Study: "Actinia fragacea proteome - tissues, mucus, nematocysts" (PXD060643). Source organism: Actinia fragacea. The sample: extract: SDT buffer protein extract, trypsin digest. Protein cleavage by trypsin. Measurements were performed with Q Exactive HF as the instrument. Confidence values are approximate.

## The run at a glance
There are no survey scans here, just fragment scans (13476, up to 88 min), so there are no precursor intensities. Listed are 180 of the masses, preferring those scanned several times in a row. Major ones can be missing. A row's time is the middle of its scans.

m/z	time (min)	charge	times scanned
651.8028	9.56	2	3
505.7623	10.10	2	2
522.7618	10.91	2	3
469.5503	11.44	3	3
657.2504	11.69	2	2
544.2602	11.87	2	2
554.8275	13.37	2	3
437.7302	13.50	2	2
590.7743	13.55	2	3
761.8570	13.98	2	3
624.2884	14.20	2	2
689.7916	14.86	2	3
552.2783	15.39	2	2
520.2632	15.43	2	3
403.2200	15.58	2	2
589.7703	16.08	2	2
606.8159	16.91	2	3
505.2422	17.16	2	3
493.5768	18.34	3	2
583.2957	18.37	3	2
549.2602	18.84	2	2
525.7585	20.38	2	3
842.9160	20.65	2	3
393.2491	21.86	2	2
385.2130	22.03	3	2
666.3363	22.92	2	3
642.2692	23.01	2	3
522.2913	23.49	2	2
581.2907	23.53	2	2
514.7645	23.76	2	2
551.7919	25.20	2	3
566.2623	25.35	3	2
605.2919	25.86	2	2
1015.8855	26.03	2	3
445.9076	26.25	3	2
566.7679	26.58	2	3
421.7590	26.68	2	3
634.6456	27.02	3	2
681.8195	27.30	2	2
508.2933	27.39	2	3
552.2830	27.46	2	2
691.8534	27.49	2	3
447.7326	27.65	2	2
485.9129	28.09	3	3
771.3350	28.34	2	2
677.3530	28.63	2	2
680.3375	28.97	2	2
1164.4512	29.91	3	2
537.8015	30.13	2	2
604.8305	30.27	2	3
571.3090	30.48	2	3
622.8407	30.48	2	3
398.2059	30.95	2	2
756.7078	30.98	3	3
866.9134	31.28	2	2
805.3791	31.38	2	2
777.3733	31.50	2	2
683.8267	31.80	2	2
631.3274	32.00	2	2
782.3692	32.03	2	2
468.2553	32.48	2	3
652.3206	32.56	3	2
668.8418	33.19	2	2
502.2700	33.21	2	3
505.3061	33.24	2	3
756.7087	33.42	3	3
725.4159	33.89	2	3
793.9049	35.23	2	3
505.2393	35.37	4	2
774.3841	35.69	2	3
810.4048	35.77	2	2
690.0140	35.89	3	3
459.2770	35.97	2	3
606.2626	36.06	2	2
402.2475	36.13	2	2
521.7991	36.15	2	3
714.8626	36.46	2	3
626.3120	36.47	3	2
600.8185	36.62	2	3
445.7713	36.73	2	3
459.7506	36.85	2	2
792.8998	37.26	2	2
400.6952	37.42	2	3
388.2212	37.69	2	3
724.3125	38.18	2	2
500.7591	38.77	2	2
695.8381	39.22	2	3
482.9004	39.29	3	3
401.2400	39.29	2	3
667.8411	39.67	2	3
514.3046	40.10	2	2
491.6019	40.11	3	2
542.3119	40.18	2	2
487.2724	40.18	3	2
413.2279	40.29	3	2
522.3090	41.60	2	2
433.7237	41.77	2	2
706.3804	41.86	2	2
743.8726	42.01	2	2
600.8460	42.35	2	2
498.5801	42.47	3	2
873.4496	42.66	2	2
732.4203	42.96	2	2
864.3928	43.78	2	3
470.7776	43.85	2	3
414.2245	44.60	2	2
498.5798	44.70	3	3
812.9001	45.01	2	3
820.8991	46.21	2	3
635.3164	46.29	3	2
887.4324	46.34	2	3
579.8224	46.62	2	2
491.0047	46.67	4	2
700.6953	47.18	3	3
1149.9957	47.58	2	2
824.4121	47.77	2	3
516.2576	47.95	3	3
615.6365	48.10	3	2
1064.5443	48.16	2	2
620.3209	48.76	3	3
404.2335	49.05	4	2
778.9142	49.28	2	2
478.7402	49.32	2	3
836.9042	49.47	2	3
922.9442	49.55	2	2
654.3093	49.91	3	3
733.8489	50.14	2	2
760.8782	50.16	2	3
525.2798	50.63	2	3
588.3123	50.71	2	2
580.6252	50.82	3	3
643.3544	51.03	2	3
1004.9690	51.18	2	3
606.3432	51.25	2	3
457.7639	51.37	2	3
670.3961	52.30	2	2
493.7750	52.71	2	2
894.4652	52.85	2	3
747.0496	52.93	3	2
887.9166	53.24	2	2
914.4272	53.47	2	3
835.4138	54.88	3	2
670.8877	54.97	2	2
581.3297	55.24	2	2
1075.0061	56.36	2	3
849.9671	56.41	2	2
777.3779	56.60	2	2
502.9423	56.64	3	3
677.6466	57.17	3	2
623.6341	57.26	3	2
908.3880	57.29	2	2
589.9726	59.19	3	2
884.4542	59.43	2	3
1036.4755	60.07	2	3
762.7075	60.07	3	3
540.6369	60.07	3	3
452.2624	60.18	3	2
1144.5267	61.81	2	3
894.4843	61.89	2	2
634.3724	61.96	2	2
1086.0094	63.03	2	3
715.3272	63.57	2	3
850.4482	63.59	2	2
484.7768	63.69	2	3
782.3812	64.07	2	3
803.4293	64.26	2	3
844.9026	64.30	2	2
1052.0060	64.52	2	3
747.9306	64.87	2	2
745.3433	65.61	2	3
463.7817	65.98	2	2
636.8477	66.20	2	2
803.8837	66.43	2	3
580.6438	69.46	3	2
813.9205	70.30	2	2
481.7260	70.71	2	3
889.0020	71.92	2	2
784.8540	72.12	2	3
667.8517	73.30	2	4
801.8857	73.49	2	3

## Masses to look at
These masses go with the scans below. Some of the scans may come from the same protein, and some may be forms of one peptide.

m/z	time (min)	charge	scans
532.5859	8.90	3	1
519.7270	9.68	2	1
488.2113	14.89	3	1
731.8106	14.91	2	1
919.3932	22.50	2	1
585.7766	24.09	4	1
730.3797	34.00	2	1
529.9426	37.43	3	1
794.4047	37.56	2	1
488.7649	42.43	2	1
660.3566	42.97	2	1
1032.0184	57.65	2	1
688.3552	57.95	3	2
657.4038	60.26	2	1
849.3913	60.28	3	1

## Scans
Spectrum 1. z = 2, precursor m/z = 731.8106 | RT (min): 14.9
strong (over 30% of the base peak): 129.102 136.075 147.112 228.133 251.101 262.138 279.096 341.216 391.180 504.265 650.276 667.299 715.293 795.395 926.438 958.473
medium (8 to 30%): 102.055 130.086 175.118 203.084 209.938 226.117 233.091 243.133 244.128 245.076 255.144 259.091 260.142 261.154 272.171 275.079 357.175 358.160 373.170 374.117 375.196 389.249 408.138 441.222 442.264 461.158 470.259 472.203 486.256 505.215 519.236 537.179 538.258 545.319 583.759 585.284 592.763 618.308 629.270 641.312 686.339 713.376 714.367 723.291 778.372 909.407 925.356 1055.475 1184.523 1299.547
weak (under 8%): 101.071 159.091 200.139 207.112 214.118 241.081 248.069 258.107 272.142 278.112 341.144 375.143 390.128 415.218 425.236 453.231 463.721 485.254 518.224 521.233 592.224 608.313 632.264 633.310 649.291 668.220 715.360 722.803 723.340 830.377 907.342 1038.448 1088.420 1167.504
Peak assignments:
147.112 y1 +K
261.154 y2 +N
375.196 y3 +N
538.258 y4 +Y
667.299 y5 +E
795.395 y6 +K
926.438 y7 +M
463.721 y7 2+
1055.475 y8 +E
1184.523 y9 +E
592.763 y9 2+
1299.547 y10 +D
650.276 y10 2+
279.096 b2 +YD
408.138 b3 +E
537.179 b4 +E
668.220 b5 +M
925.356 b7 +KE
1088.420 b8 +Y
129.102 y1-H2O
130.086 y1-NH3
244.128 y2-NH3
521.233 y4-NH3
649.291 y5-H2O
778.372 y6-NH3
909.407 y7-NH3
1038.448 y8-NH3
519.236 y8-H2O 2+
583.759 y9-H2O 2+
390.128 b3-H2O
907.342 b7-H2O
251.101 a2
722.803 p-H2O 2+
723.291 p-NH3 2+
241.081 int EE-H2O
245.076 int DE
259.091 int EE
260.142 int MK
278.112 int YN
374.117 int DEE
518.224 int EEMK
102.055 imm. E
136.075 imm. Y
Shortlist:
#1 YDEEMKEYNNK 0.99
Source protein: High mobility group protein B1-like (LOC116304372, A0A6P8IS26, Actinia tenebrosa)

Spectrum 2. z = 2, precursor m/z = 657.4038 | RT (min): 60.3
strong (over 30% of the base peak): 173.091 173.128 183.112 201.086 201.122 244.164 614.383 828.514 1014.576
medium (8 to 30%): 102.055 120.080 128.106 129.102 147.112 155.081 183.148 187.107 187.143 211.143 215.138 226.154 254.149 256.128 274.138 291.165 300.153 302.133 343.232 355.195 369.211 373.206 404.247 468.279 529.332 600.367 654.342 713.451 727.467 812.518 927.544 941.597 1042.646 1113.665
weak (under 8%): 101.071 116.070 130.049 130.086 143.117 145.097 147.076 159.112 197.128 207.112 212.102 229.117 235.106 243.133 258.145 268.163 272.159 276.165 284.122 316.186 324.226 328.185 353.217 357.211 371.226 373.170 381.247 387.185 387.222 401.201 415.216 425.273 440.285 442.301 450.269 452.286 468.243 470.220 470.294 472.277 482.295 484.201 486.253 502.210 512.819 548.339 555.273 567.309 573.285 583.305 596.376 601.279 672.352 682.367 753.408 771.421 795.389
Peak assignments:
147.112 y1 +K
291.165 y3 +GS
404.247 y4 +I
614.383 y6 +PI
727.467 y7 +I
828.514 y8 +T
941.597 y9 +I
1042.646 y10 +T
201.122 b2 +VT
272.159 b3 +A
373.206 b4 +T
129.102 y1-H2O
130.086 y1-NH3
274.138 y3-NH3
387.222 y4-NH3
596.376 y6-H2O
512.819 y10-H2O 2+
548.339 y11-H2O 2+
183.112 b2-H2O
254.149 b3-H2O
355.195 b4-H2O
468.279 b5-H2O
173.128 a2
244.164 a3
145.097 int TA-CO
155.081 int TA-H2O
173.091 int TA
183.148 int IP-CO
187.143 int TI-CO
197.128 int TI-H2O
211.143 int IP
215.138 int TI
258.145 int IGS
316.186 int TIT
324.226 int IPI
371.226 int IIGS
381.247 int PIIG
425.273 int ITIP
Shortlist:
#1 VTATITIPIIGSK 0.99
Source protein: Uncharacterized protein LOC116303311 (LOC116303311, A0A6P8INS9, Actinia tenebrosa)

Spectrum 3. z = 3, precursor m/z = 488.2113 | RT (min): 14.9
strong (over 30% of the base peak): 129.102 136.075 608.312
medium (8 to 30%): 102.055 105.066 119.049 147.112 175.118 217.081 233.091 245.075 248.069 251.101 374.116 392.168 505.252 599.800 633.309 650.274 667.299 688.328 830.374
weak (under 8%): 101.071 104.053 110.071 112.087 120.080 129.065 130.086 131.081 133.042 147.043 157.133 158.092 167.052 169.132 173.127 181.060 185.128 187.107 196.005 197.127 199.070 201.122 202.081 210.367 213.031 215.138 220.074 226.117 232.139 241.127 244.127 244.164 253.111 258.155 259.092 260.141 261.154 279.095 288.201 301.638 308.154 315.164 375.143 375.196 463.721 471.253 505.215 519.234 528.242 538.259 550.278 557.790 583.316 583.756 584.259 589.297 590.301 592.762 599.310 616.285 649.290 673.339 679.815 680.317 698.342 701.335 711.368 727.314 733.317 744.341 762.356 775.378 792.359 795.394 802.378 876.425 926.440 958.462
Same neutral mass as scan 1, at another charge and at about the same time. Shared peaks include that scan's y3, y4, y5, y6, y7, y7 2+, y9 2+ and y10 2+.
Peak assignments:
147.112 y1 +K
261.154 y2 +N
131.081 y2 2+
375.196 y3 +N
538.259 y4 +Y
667.299 y5 +E
795.394 y6 +K
926.440 y7 +M
463.721 y7 2+
528.242 y8 2+ +E
592.762 y9 2+ +E
650.274 y10 2+ +D
279.095 b2 +YD
129.102 y1-H2O
130.086 y1-NH3
244.127 y2-NH3
649.290 y5-H2O
519.234 y8-H2O 2+
583.756 y9-H2O 2+
251.101 a2
374.116 int DEE
102.055 imm. E
104.053 imm. M
136.075 imm. Y
584.259 y9-H2O 2+ 13C
Shortlist:
#1 YDEEMKEYNNK 0.99
Source protein: High mobility group protein B1-like (LOC116304372, A0A6P8IS26, Actinia tenebrosa)

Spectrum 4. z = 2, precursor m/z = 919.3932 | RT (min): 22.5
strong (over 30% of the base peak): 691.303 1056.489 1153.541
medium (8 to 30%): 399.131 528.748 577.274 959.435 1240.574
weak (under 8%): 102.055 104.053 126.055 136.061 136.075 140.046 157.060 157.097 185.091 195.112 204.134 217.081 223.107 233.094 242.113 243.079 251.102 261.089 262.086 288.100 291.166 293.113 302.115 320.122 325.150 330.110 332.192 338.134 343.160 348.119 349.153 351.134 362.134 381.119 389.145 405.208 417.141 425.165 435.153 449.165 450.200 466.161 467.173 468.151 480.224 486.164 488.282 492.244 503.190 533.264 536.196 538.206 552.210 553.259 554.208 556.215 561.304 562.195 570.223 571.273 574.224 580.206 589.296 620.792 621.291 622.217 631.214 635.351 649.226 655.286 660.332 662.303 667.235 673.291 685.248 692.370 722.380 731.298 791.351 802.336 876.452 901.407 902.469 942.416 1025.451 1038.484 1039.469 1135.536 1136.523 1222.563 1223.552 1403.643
Peak assignments:
204.134 y2 +GK
291.166 y3 +S
405.208 y4 +N
533.264 y5 +Q
662.303 y6 +E
791.351 y7 +E
959.435 y9 +PA
480.224 y9 2+
1056.489 y10 +P
528.748 y10 2+
1153.541 y11 +P
577.274 y11 2+
1240.574 y12 +S
620.792 y12 2+
1403.643 y13 +Y
261.089 b2 +EM
348.119 b3 +S
435.153 b4 +S
685.248 b6 +YS
942.416 y9-NH3
1038.484 y10-H2O
1039.469 y10-NH3
1135.536 y11-H2O
1136.523 y11-NH3
1222.563 y12-H2O
1223.552 y12-NH3
243.079 b2-H2O
330.110 b3-H2O
417.141 b4-H2O
580.206 b5-H2O
667.235 b6-H2O
102.055 a1
233.094 a2
320.122 a3
157.097 int SP-CO
185.091 int SP
195.112 int PP
223.107 int SY-CO
251.102 int SY
338.134 int SSY
425.165 int SSYS
492.244 int PPPAE
104.053 imm. M
136.075 imm. Y
Shortlist:
#1 EMSSYSPPPAEEQNSGK 0.90
Source protein: High mobility group protein B1-like (LOC116304372, A0A6P8IS26, Actinia tenebrosa)

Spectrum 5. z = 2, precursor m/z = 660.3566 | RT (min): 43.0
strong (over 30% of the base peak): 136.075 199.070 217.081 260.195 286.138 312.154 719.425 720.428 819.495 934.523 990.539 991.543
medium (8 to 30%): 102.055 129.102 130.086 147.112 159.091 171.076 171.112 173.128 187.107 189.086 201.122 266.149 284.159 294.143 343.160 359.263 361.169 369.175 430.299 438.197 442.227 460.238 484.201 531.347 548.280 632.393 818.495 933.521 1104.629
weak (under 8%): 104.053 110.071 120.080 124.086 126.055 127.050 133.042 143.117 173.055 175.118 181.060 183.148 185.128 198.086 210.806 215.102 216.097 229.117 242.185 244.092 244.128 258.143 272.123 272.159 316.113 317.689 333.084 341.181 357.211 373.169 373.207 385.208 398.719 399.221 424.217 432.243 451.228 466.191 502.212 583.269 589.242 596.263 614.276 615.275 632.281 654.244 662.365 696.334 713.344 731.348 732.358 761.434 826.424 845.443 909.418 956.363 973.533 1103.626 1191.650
Peak assignments:
147.112 y1 +K
260.195 y2 +L
359.263 y3 +V
430.299 y4 +A
531.347 y5 +T
632.393 y6 +T
719.425 y7 +S
818.495 y8 +V
933.521 y9 +D
990.539 y10 +G
1103.626 y11 +L
217.081 b2 +ES
502.212 b5 +LGD
129.102 y1-H2O
130.086 y1-NH3
242.185 y2-H2O
199.070 b2-H2O
312.154 b3-H2O
369.175 b4-H2O
484.201 b5-H2O
583.269 b6-H2O
102.055 a1
189.086 a2
258.143 int SLG
272.123 int GDV
272.159 int TAV
286.138 int LGD
361.169 int STTA
373.169 int SLGD
373.207 int TTAV
385.208 int LGDV
Shortlist:
#1 ESLGDVSTTAVLK 0.99
Source protein: High mobility group protein B1-like (LOC116304372, A0A6P8IS26, Actinia tenebrosa)

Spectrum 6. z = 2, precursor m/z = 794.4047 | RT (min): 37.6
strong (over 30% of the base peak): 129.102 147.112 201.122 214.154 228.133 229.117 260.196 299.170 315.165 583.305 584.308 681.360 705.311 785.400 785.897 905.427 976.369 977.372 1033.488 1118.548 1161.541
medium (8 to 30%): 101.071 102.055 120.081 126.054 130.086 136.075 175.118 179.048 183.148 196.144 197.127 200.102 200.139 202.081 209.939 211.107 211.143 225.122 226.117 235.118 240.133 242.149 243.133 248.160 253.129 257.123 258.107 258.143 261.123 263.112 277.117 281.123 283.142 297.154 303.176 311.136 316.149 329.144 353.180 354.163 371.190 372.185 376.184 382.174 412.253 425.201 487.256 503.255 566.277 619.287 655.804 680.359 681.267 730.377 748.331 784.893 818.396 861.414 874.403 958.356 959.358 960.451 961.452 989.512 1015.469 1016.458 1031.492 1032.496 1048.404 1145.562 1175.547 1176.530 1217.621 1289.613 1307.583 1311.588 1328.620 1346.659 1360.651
Peak assignments:
147.112 y1 +K
260.196 y2 +L
619.287 y5 +DED
748.331 y6 +E
861.414 y7 +I
989.512 y8 +K
1118.548 y9 +E
1217.621 y10 +V
1346.659 y11 +E
730.377 y12 2+ +L
242.149 b2 +QL
371.190 b3 +E
1328.620 b11
129.102 y1-H2O
130.086 y1-NH3
225.122 b2-NH3
353.180 b3-H2O
354.163 b3-NH3
1311.588 b11-NH3
655.804 b11-H2O 2+
101.071 a1
214.154 a2
785.400 p-H2O 2+
785.897 p-NH3 2+
102.055 imm. E
Shortlist:
#1 QLEVEKIEDEDLK 0.90
Source protein: a variant or close relative of Uncharacterized protein LOC116303311 (LOC116303311, A0A6P8INS9, Actinia tenebrosa)

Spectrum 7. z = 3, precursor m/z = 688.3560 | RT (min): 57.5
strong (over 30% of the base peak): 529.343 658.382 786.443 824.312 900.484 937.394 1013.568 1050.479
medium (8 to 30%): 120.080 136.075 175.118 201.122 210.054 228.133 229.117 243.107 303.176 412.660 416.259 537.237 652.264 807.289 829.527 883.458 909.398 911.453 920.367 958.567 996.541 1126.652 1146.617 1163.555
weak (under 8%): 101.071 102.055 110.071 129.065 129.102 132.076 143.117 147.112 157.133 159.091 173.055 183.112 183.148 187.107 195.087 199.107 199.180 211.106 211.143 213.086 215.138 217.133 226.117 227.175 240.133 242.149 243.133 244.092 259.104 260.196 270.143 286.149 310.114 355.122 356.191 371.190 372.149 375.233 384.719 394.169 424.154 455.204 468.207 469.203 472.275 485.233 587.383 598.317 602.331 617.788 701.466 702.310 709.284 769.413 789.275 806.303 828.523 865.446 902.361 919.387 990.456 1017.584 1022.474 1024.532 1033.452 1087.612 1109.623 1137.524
Peak assignments:
175.118 y1 +R
303.176 y2 +Q
416.259 y3 +L
529.343 y4 +L
658.382 y5 +E
786.443 y6 +Q
900.484 y7 +N
1013.568 y8 +L
1126.652 y9 +L
195.087 b2 +GH
310.114 b3 +D
424.154 b4 +N
537.237 b5 +L
652.264 b6 +D
709.284 b7 +G
824.312 b8 +D
412.660 b8 2+
937.394 b9 +I
469.203 b9 2+
1050.479 b10 +L
1163.555 b11 +L
286.149 y2-NH3
769.413 y6-NH3
384.719 y6-H2O 2+
883.458 y7-NH3
996.541 y8-NH3
1109.623 y9-NH3
806.303 b8-H2O
807.289 b8-NH3
919.387 b9-H2O
920.367 b9-NH3
1033.452 b10-NH3
909.398 a9
173.055 int DG
199.180 int IL-CO
201.122 int LD-CO
215.138 int EL-CO
227.175 int IL
228.133 int NL
229.117 int LD
242.149 int LQ
243.107 int NQ
243.133 int EL
356.191 int LNQ
371.190 int QEL
372.149 int NQE
485.233 int LNQE
101.071 imm. Q
102.055 imm. E
110.071 imm. H
Shortlist:
#1 GHDNLDGDILLNQELLQR 0.99
Source protein: Metalloendopeptidase (LOC116305174, A0A6P8IUE1, Actinia tenebrosa)

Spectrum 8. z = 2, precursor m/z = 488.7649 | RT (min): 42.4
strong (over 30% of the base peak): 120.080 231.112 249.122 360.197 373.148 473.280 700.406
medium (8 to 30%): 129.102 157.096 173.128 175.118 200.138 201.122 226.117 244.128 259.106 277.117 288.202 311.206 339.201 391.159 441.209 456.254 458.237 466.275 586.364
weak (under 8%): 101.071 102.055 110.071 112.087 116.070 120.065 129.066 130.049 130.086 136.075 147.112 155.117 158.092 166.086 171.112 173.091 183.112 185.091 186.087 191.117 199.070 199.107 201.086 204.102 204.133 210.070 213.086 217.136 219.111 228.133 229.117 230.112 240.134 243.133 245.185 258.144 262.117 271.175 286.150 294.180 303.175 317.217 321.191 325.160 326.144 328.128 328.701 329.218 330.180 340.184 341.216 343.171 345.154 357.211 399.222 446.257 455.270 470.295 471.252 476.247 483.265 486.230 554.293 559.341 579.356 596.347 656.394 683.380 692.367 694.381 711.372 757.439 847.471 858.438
Peak assignments:
175.118 y1 +R
303.175 y2 +Q
360.197 y3 +G
473.280 y4 +L
586.364 y5 +I
700.406 y6 +N
847.471 y7 +F
277.117 b2 +EF
391.159 b3 +N
158.092 y1-NH3
286.150 y2-NH3
343.171 y3-NH3
455.270 y4-H2O
456.254 y4-NH3
683.380 y6-NH3
259.106 b2-H2O
373.148 b3-H2O
486.230 b4-H2O
102.055 a1
249.122 a2
171.112 int LG
186.087 int GQ
200.138 int NI-CO
228.133 int NI
262.117 int FN
341.216 int NIL
101.071 imm. Q
112.087 imm. R-NH3
120.080 imm. F
Shortlist:
#1 EFNILGQR 0.99
Source protein: Uncharacterized protein LOC116303311 (LOC116303311, A0A6P8INS9, Actinia tenebrosa)

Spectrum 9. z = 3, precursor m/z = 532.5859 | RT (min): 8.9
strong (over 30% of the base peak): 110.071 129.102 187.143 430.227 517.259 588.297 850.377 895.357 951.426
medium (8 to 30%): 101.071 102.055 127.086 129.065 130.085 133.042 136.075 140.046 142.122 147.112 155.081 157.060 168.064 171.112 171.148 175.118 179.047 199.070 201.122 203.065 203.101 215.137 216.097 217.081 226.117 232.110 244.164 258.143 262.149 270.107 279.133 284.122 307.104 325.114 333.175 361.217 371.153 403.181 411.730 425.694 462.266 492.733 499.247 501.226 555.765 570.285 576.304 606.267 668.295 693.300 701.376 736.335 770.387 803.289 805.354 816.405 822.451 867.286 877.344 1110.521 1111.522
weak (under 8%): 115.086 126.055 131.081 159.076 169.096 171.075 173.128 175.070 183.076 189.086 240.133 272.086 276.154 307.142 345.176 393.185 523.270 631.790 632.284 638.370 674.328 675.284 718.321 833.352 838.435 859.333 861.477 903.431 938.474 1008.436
Peak assignments:
147.112 y1 +K
276.154 y2 +E
333.175 y3 +G
430.227 y4 +P
517.259 y5 +S
588.297 y6 +A
701.376 y7 +L
816.405 y8 +D
903.431 y9 +S
258.143 b2 +KE
345.176 b3 +S
606.267 b6 +SSS
693.300 b7 +S
895.357 b9 +SD
1008.436 b10 +L
632.284 b13 2+ +ASP
129.102 y1-H2O
130.085 y1-NH3
499.247 y5-H2O
570.285 y6-H2O
240.133 b2-H2O
501.226 b5-H2O
675.284 b7-H2O
877.344 b9-H2O
284.122 int PGE
371.153 int SPGE
403.181 int SSDL
102.055 imm. E
Shortlist:
#1 KESSSSSSDLASPGEK 0.99
Source protein: Uncharacterized protein LOC116299424 (LOC116299424, A0A6P8I5U3, Actinia tenebrosa)

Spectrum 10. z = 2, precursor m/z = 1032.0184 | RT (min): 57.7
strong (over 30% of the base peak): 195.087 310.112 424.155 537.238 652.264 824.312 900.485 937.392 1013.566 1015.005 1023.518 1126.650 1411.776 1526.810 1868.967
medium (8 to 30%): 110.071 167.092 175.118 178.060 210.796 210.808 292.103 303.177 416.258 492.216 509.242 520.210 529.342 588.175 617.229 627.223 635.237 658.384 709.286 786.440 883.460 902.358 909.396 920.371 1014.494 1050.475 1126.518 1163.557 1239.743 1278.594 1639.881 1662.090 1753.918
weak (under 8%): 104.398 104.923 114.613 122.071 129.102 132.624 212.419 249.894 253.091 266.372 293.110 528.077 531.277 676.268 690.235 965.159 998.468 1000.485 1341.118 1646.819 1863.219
The same neutral mass as scan 7, in a different charge state and at about the same time. The peaks in common include that scan's y2, y3, y4, y5, y6, y7, y8 and y9.
Peak assignments:
175.118 y1 +R
303.177 y2 +Q
416.258 y3 +L
529.342 y4 +L
658.384 y5 +E
786.440 y6 +Q
900.485 y7 +N
1013.566 y8 +L
1126.650 y9 +L
1239.743 y10 +I
1411.776 y12 +GD
1526.810 y13 +D
1639.881 y14 +L
1753.918 y15 +N
1868.967 y16 +D
195.087 b2 +GH
310.112 b3 +D
424.155 b4 +N
537.238 b5 +L
652.264 b6 +D
709.286 b7 +G
824.312 b8 +D
937.392 b9 +I
1050.475 b10 +L
1163.557 b11 +L
883.460 y7-NH3
292.103 b3-H2O
520.210 b5-NH3
635.237 b6-NH3
920.371 b9-NH3
167.092 a2
509.242 a5
909.396 a9
1023.518 p-NH3 2+
253.091 int HD
110.071 imm. H
Shortlist:
#1 GHDNLDGDILLNQELLQR 0.90
Source protein: Metalloendopeptidase (LOC116305174, A0A6P8IUE1, Actinia tenebrosa)

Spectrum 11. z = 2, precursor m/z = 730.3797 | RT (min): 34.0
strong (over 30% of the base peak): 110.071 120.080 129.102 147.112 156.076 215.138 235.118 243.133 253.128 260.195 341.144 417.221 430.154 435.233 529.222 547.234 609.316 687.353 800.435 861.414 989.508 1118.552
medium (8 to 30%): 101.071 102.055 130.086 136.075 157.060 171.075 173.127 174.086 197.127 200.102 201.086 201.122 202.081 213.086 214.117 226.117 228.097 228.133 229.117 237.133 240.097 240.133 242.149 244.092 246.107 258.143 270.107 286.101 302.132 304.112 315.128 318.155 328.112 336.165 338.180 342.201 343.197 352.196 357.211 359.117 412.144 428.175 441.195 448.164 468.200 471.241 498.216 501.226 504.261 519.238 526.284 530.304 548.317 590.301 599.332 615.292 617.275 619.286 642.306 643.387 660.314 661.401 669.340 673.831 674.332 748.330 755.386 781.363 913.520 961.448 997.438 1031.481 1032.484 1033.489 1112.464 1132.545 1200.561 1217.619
Compared with scan 6, the neutral mass is about 128.05 Da lighter. The peaks in common include scan 6's y1, y2, y5, y6, y7, y8, y9 and y10. Moved by the same mass: scan 6's b3 to 243.133 (b2 here), b11 to 1200.561 (b10 here).
Peak assignments:
147.112 y1 +K
260.195 y2 +L
504.261 y4 +ED
619.286 y5 +D
748.330 y6 +E
861.414 y7 +I
989.508 y8 +K
1118.552 y9 +E
1217.619 y10 +V
609.316 y10 2+
673.831 y11 2+ +E
243.133 b2 +LE
342.201 b3 +V
471.241 b4 +E
599.332 b5 +K
1200.561 b10
129.102 y1-H2O
130.086 y1-NH3
357.211 y3-H2O
215.138 a2
102.055 imm. E
674.332 y11 2+ 13C
Shortlist:
#1 LEVEKIEDEDLK 0.99
Source protein: a variant or close relative of Uncharacterized protein LOC116303311 (LOC116303311, A0A6P8INS9, Actinia tenebrosa)

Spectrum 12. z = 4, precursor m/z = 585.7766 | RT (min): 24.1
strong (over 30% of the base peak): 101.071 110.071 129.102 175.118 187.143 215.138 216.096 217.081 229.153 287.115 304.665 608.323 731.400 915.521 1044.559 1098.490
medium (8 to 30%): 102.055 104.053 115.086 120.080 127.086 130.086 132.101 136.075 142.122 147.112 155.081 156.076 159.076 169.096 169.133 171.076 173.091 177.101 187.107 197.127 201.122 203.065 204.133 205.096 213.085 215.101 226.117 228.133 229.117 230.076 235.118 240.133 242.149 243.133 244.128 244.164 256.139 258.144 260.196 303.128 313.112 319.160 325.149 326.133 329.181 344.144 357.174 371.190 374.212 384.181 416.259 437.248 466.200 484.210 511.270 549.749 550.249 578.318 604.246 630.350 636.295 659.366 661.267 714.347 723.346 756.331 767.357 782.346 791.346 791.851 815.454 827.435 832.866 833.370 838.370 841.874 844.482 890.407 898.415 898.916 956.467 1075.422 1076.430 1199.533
Peak assignments:
175.118 y1 +R
374.212 y3 +QA
511.270 y4 +H
256.139 y4 2+
608.323 y5 +P
304.665 y5 2+
723.346 y6 +D
838.370 y7 +D
1098.490 y9 +PY
549.749 y9 2+
1199.533 y10 +T
791.346 y14 2+
841.874 y15 2+ +T
898.415 y16 2+ +L
215.138 b2 +IT
782.346 y14-H2O 2+
832.866 y15-H2O 2+
197.127 b2-H2O
187.143 a2
329.181 int SQL
101.071 imm. Q
110.071 imm. H
136.075 imm. Y
550.249 y9 2+ 13C
791.851 y14 2+ 13C
833.370 y15-H2O 2+ 13C
898.916 y16 2+ 13C
Shortlist:
#1 ITDSQLTASSHTPYDDPHQAR 0.99
Source protein: Metalloendopeptidase (LOC116305174, A0A6P8IUE1, Actinia tenebrosa)

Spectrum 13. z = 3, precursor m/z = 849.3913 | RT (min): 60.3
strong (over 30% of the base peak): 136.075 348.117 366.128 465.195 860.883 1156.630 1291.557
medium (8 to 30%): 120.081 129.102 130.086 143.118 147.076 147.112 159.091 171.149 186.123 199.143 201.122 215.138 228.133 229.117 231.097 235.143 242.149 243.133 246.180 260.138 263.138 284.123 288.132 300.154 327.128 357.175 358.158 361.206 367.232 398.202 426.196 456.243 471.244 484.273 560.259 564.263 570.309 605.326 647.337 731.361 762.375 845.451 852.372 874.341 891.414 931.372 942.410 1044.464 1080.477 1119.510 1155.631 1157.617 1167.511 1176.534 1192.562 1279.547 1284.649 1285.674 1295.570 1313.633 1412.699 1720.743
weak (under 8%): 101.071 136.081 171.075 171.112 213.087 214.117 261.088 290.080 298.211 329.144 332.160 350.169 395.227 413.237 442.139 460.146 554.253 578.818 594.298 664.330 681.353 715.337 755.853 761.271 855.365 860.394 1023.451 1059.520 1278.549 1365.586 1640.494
Peak assignments:
147.112 y1 +K
594.298 y4 +NFW
731.361 y5 +H
860.394 y6 +E
1023.451 y7 +Y
1080.477 y8 +G
1167.511 y9 +S
1295.570 y10 +Q
1720.743 y14
860.883 y14 2+
942.410 y15 2+ +Y
366.128 b3 +DSY
465.195 b4 +V
564.263 b5 +V
129.102 y1-H2O
130.086 y1-NH3
1278.549 y10-NH3
852.372 y14-NH3 2+
348.117 b3-H2O
298.211 int VVV
327.128 int PDN
329.144 int DNV
332.160 int SYV-H2O
350.169 int SYV
426.196 int PDNV
554.253 int PDNVQ
101.071 imm. Q
120.081 imm. F
136.075 imm. Y
159.091 imm. W
1279.547 y10-NH3 13C
Shortlist:
#1 DSYVVVYPDNVQSGYEHNFWK 0.99
Source protein: Metalloendopeptidase (LOC116305174, A0A6P8IUE1, Actinia tenebrosa)

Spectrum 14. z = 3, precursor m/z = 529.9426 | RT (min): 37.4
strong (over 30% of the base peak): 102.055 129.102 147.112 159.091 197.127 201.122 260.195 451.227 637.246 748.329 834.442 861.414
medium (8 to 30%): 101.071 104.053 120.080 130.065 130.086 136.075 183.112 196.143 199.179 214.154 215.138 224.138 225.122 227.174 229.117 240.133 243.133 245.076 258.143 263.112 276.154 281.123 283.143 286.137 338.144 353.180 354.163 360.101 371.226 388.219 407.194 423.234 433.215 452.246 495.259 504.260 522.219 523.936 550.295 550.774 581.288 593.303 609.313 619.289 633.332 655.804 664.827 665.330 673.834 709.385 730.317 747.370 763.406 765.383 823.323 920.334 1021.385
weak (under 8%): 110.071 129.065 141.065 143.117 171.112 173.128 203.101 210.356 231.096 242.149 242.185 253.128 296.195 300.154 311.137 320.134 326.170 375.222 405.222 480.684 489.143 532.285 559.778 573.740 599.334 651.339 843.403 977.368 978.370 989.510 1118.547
Same neutral mass as scan 6, in a different charge state and at about the same time. Recurring here: scan 6's b2, y1, y2, y5, y6, y7, y8 and y9.
Peak assignments:
147.112 y1 +K
260.195 y2 +L
375.222 y3 +D
504.260 y4 +E
619.289 y5 +D
748.329 y6 +E
861.414 y7 +I
989.510 y8 +K
495.259 y8 2+
1118.547 y9 +E
559.778 y9 2+
609.313 y10 2+ +V
673.834 y11 2+ +E
242.149 b2 +QL
129.102 y1-H2O
130.086 y1-NH3
242.185 y2-H2O
730.317 y6-H2O
843.403 y7-H2O
550.774 y9-H2O 2+
664.827 y11-H2O 2+
224.138 b2-H2O
225.122 b2-NH3
353.180 b3-H2O
354.163 b3-NH3
452.246 b4-H2O
581.288 b5-H2O
709.385 b6-H2O
655.804 b11-H2O 2+
101.071 a1
214.154 a2
523.936 p-H2O 3+
360.101 int DED
371.226 int EKI
489.143 int EDED
102.055 imm. E
665.330 y11-H2O 2+ 13C
Shortlist:
#1 QLEVEKIEDEDLK 0.99
Source protein: a variant or close relative of Uncharacterized protein LOC116303311 (LOC116303311, A0A6P8INS9, Actinia tenebrosa)

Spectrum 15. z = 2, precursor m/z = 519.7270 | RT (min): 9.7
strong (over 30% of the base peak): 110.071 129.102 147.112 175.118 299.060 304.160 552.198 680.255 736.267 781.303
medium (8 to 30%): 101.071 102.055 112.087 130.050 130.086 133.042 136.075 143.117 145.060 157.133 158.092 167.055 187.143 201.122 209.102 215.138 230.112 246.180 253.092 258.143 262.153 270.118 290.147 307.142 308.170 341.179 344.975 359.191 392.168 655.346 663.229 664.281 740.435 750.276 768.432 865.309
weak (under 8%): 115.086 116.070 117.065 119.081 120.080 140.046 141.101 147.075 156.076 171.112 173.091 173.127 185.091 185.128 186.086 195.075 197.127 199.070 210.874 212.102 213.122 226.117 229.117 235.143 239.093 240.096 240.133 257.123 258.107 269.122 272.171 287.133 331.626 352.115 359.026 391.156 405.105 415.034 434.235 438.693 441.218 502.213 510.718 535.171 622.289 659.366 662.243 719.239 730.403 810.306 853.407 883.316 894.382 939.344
Peak assignments:
175.118 y1 +R
392.168 y3 +GC[+57.0215]
552.198 y4 +C[+57.0215]
680.255 y5 +Q
781.303 y6 +T
391.156 y6 2+
894.382 y7 +I
145.060 b2 +SG
258.143 b3 +I
359.191 b4 +T
158.092 y1-NH3
535.171 y4-NH3
663.229 y5-NH3
438.693 y7-H2O 2+
240.133 b3-H2O
341.179 b4-H2O
117.065 a2
510.718 p-H2O 2+
101.071 imm. Q
112.087 imm. R-NH3
133.042 imm. C(cam)
Shortlist:
#1 SGITQC[+57.0215]GC[+57.0215]R 0.99
Source protein: Uncharacterized protein LOC116303311 (LOC116303311, A0A6P8INS9, Actinia tenebrosa)

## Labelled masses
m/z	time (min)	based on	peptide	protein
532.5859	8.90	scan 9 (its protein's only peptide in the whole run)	KESSSSSSDLASPGEK	Uncharacterized protein LOC116299424 (A0A6P8I5U3) (rests on one peptide)
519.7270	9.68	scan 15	SGITQC[+57.0215]GC[+57.0215]R	Uncharacterized protein LOC116303311 (A0A6P8INS9)
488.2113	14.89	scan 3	YDEEMKEYNNK	High mobility group protein B1-like (A0A6P8IS26)
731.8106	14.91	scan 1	YDEEMKEYNNK	High mobility group protein B1-like (A0A6P8IS26)
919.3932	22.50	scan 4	EMSSYSPPPAEEQNSGK	High mobility group protein B1-like (A0A6P8IS26)
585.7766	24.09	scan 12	ITDSQLTASSHTPYDDPHQAR	Metalloendopeptidase (A0A6P8IUE1)
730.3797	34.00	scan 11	LEVEKIEDEDLK	a variant or close relative of Uncharacterized protein LOC116303311 (A0A6P8INS9)
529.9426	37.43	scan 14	QLEVEKIEDEDLK	a variant or close relative of Uncharacterized protein LOC116303311 (A0A6P8INS9)
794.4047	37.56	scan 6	QLEVEKIEDEDLK	a variant or close relative of Uncharacterized protein LOC116303311 (A0A6P8INS9)
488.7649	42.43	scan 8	EFNILGQR	Uncharacterized protein LOC116303311 (A0A6P8INS9)
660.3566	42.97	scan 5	ESLGDVSTTAVLK	High mobility group protein B1-like (A0A6P8IS26)
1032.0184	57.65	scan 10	GHDNLDGDILLNQELLQR	Metalloendopeptidase (A0A6P8IUE1)
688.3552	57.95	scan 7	GHDNLDGDILLNQELLQR	Metalloendopeptidase (A0A6P8IUE1)
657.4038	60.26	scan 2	VTATITIPIIGSK	Uncharacterized protein LOC116303311 (A0A6P8INS9)
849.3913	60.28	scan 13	DSYVVVYPDNVQSGYEHNFWK	Metalloendopeptidase (A0A6P8IUE1)

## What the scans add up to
- Scans 1, 3, 4 and 5: 3 peptides of High mobility group protein B1-like (LOC116304372, A0A6P8IS26, Actinia tenebrosa). These scans cover residues 76-92, 125-137 and 165-175 of its 196 residues.
- Scans 2, 6, 8, 11, 14 and 15: 5 peptides of Uncharacterized protein LOC116303311 (LOC116303311, A0A6P8INS9, Actinia tenebrosa) or of its close relatives.
- Scans 7, 10, 12 and 13: 3 peptides of Metalloendopeptidase (LOC116305174, A0A6P8IUE1, Actinia tenebrosa). These scans cover residues 40-57, 183-203 and 284-304 of its 426 residues.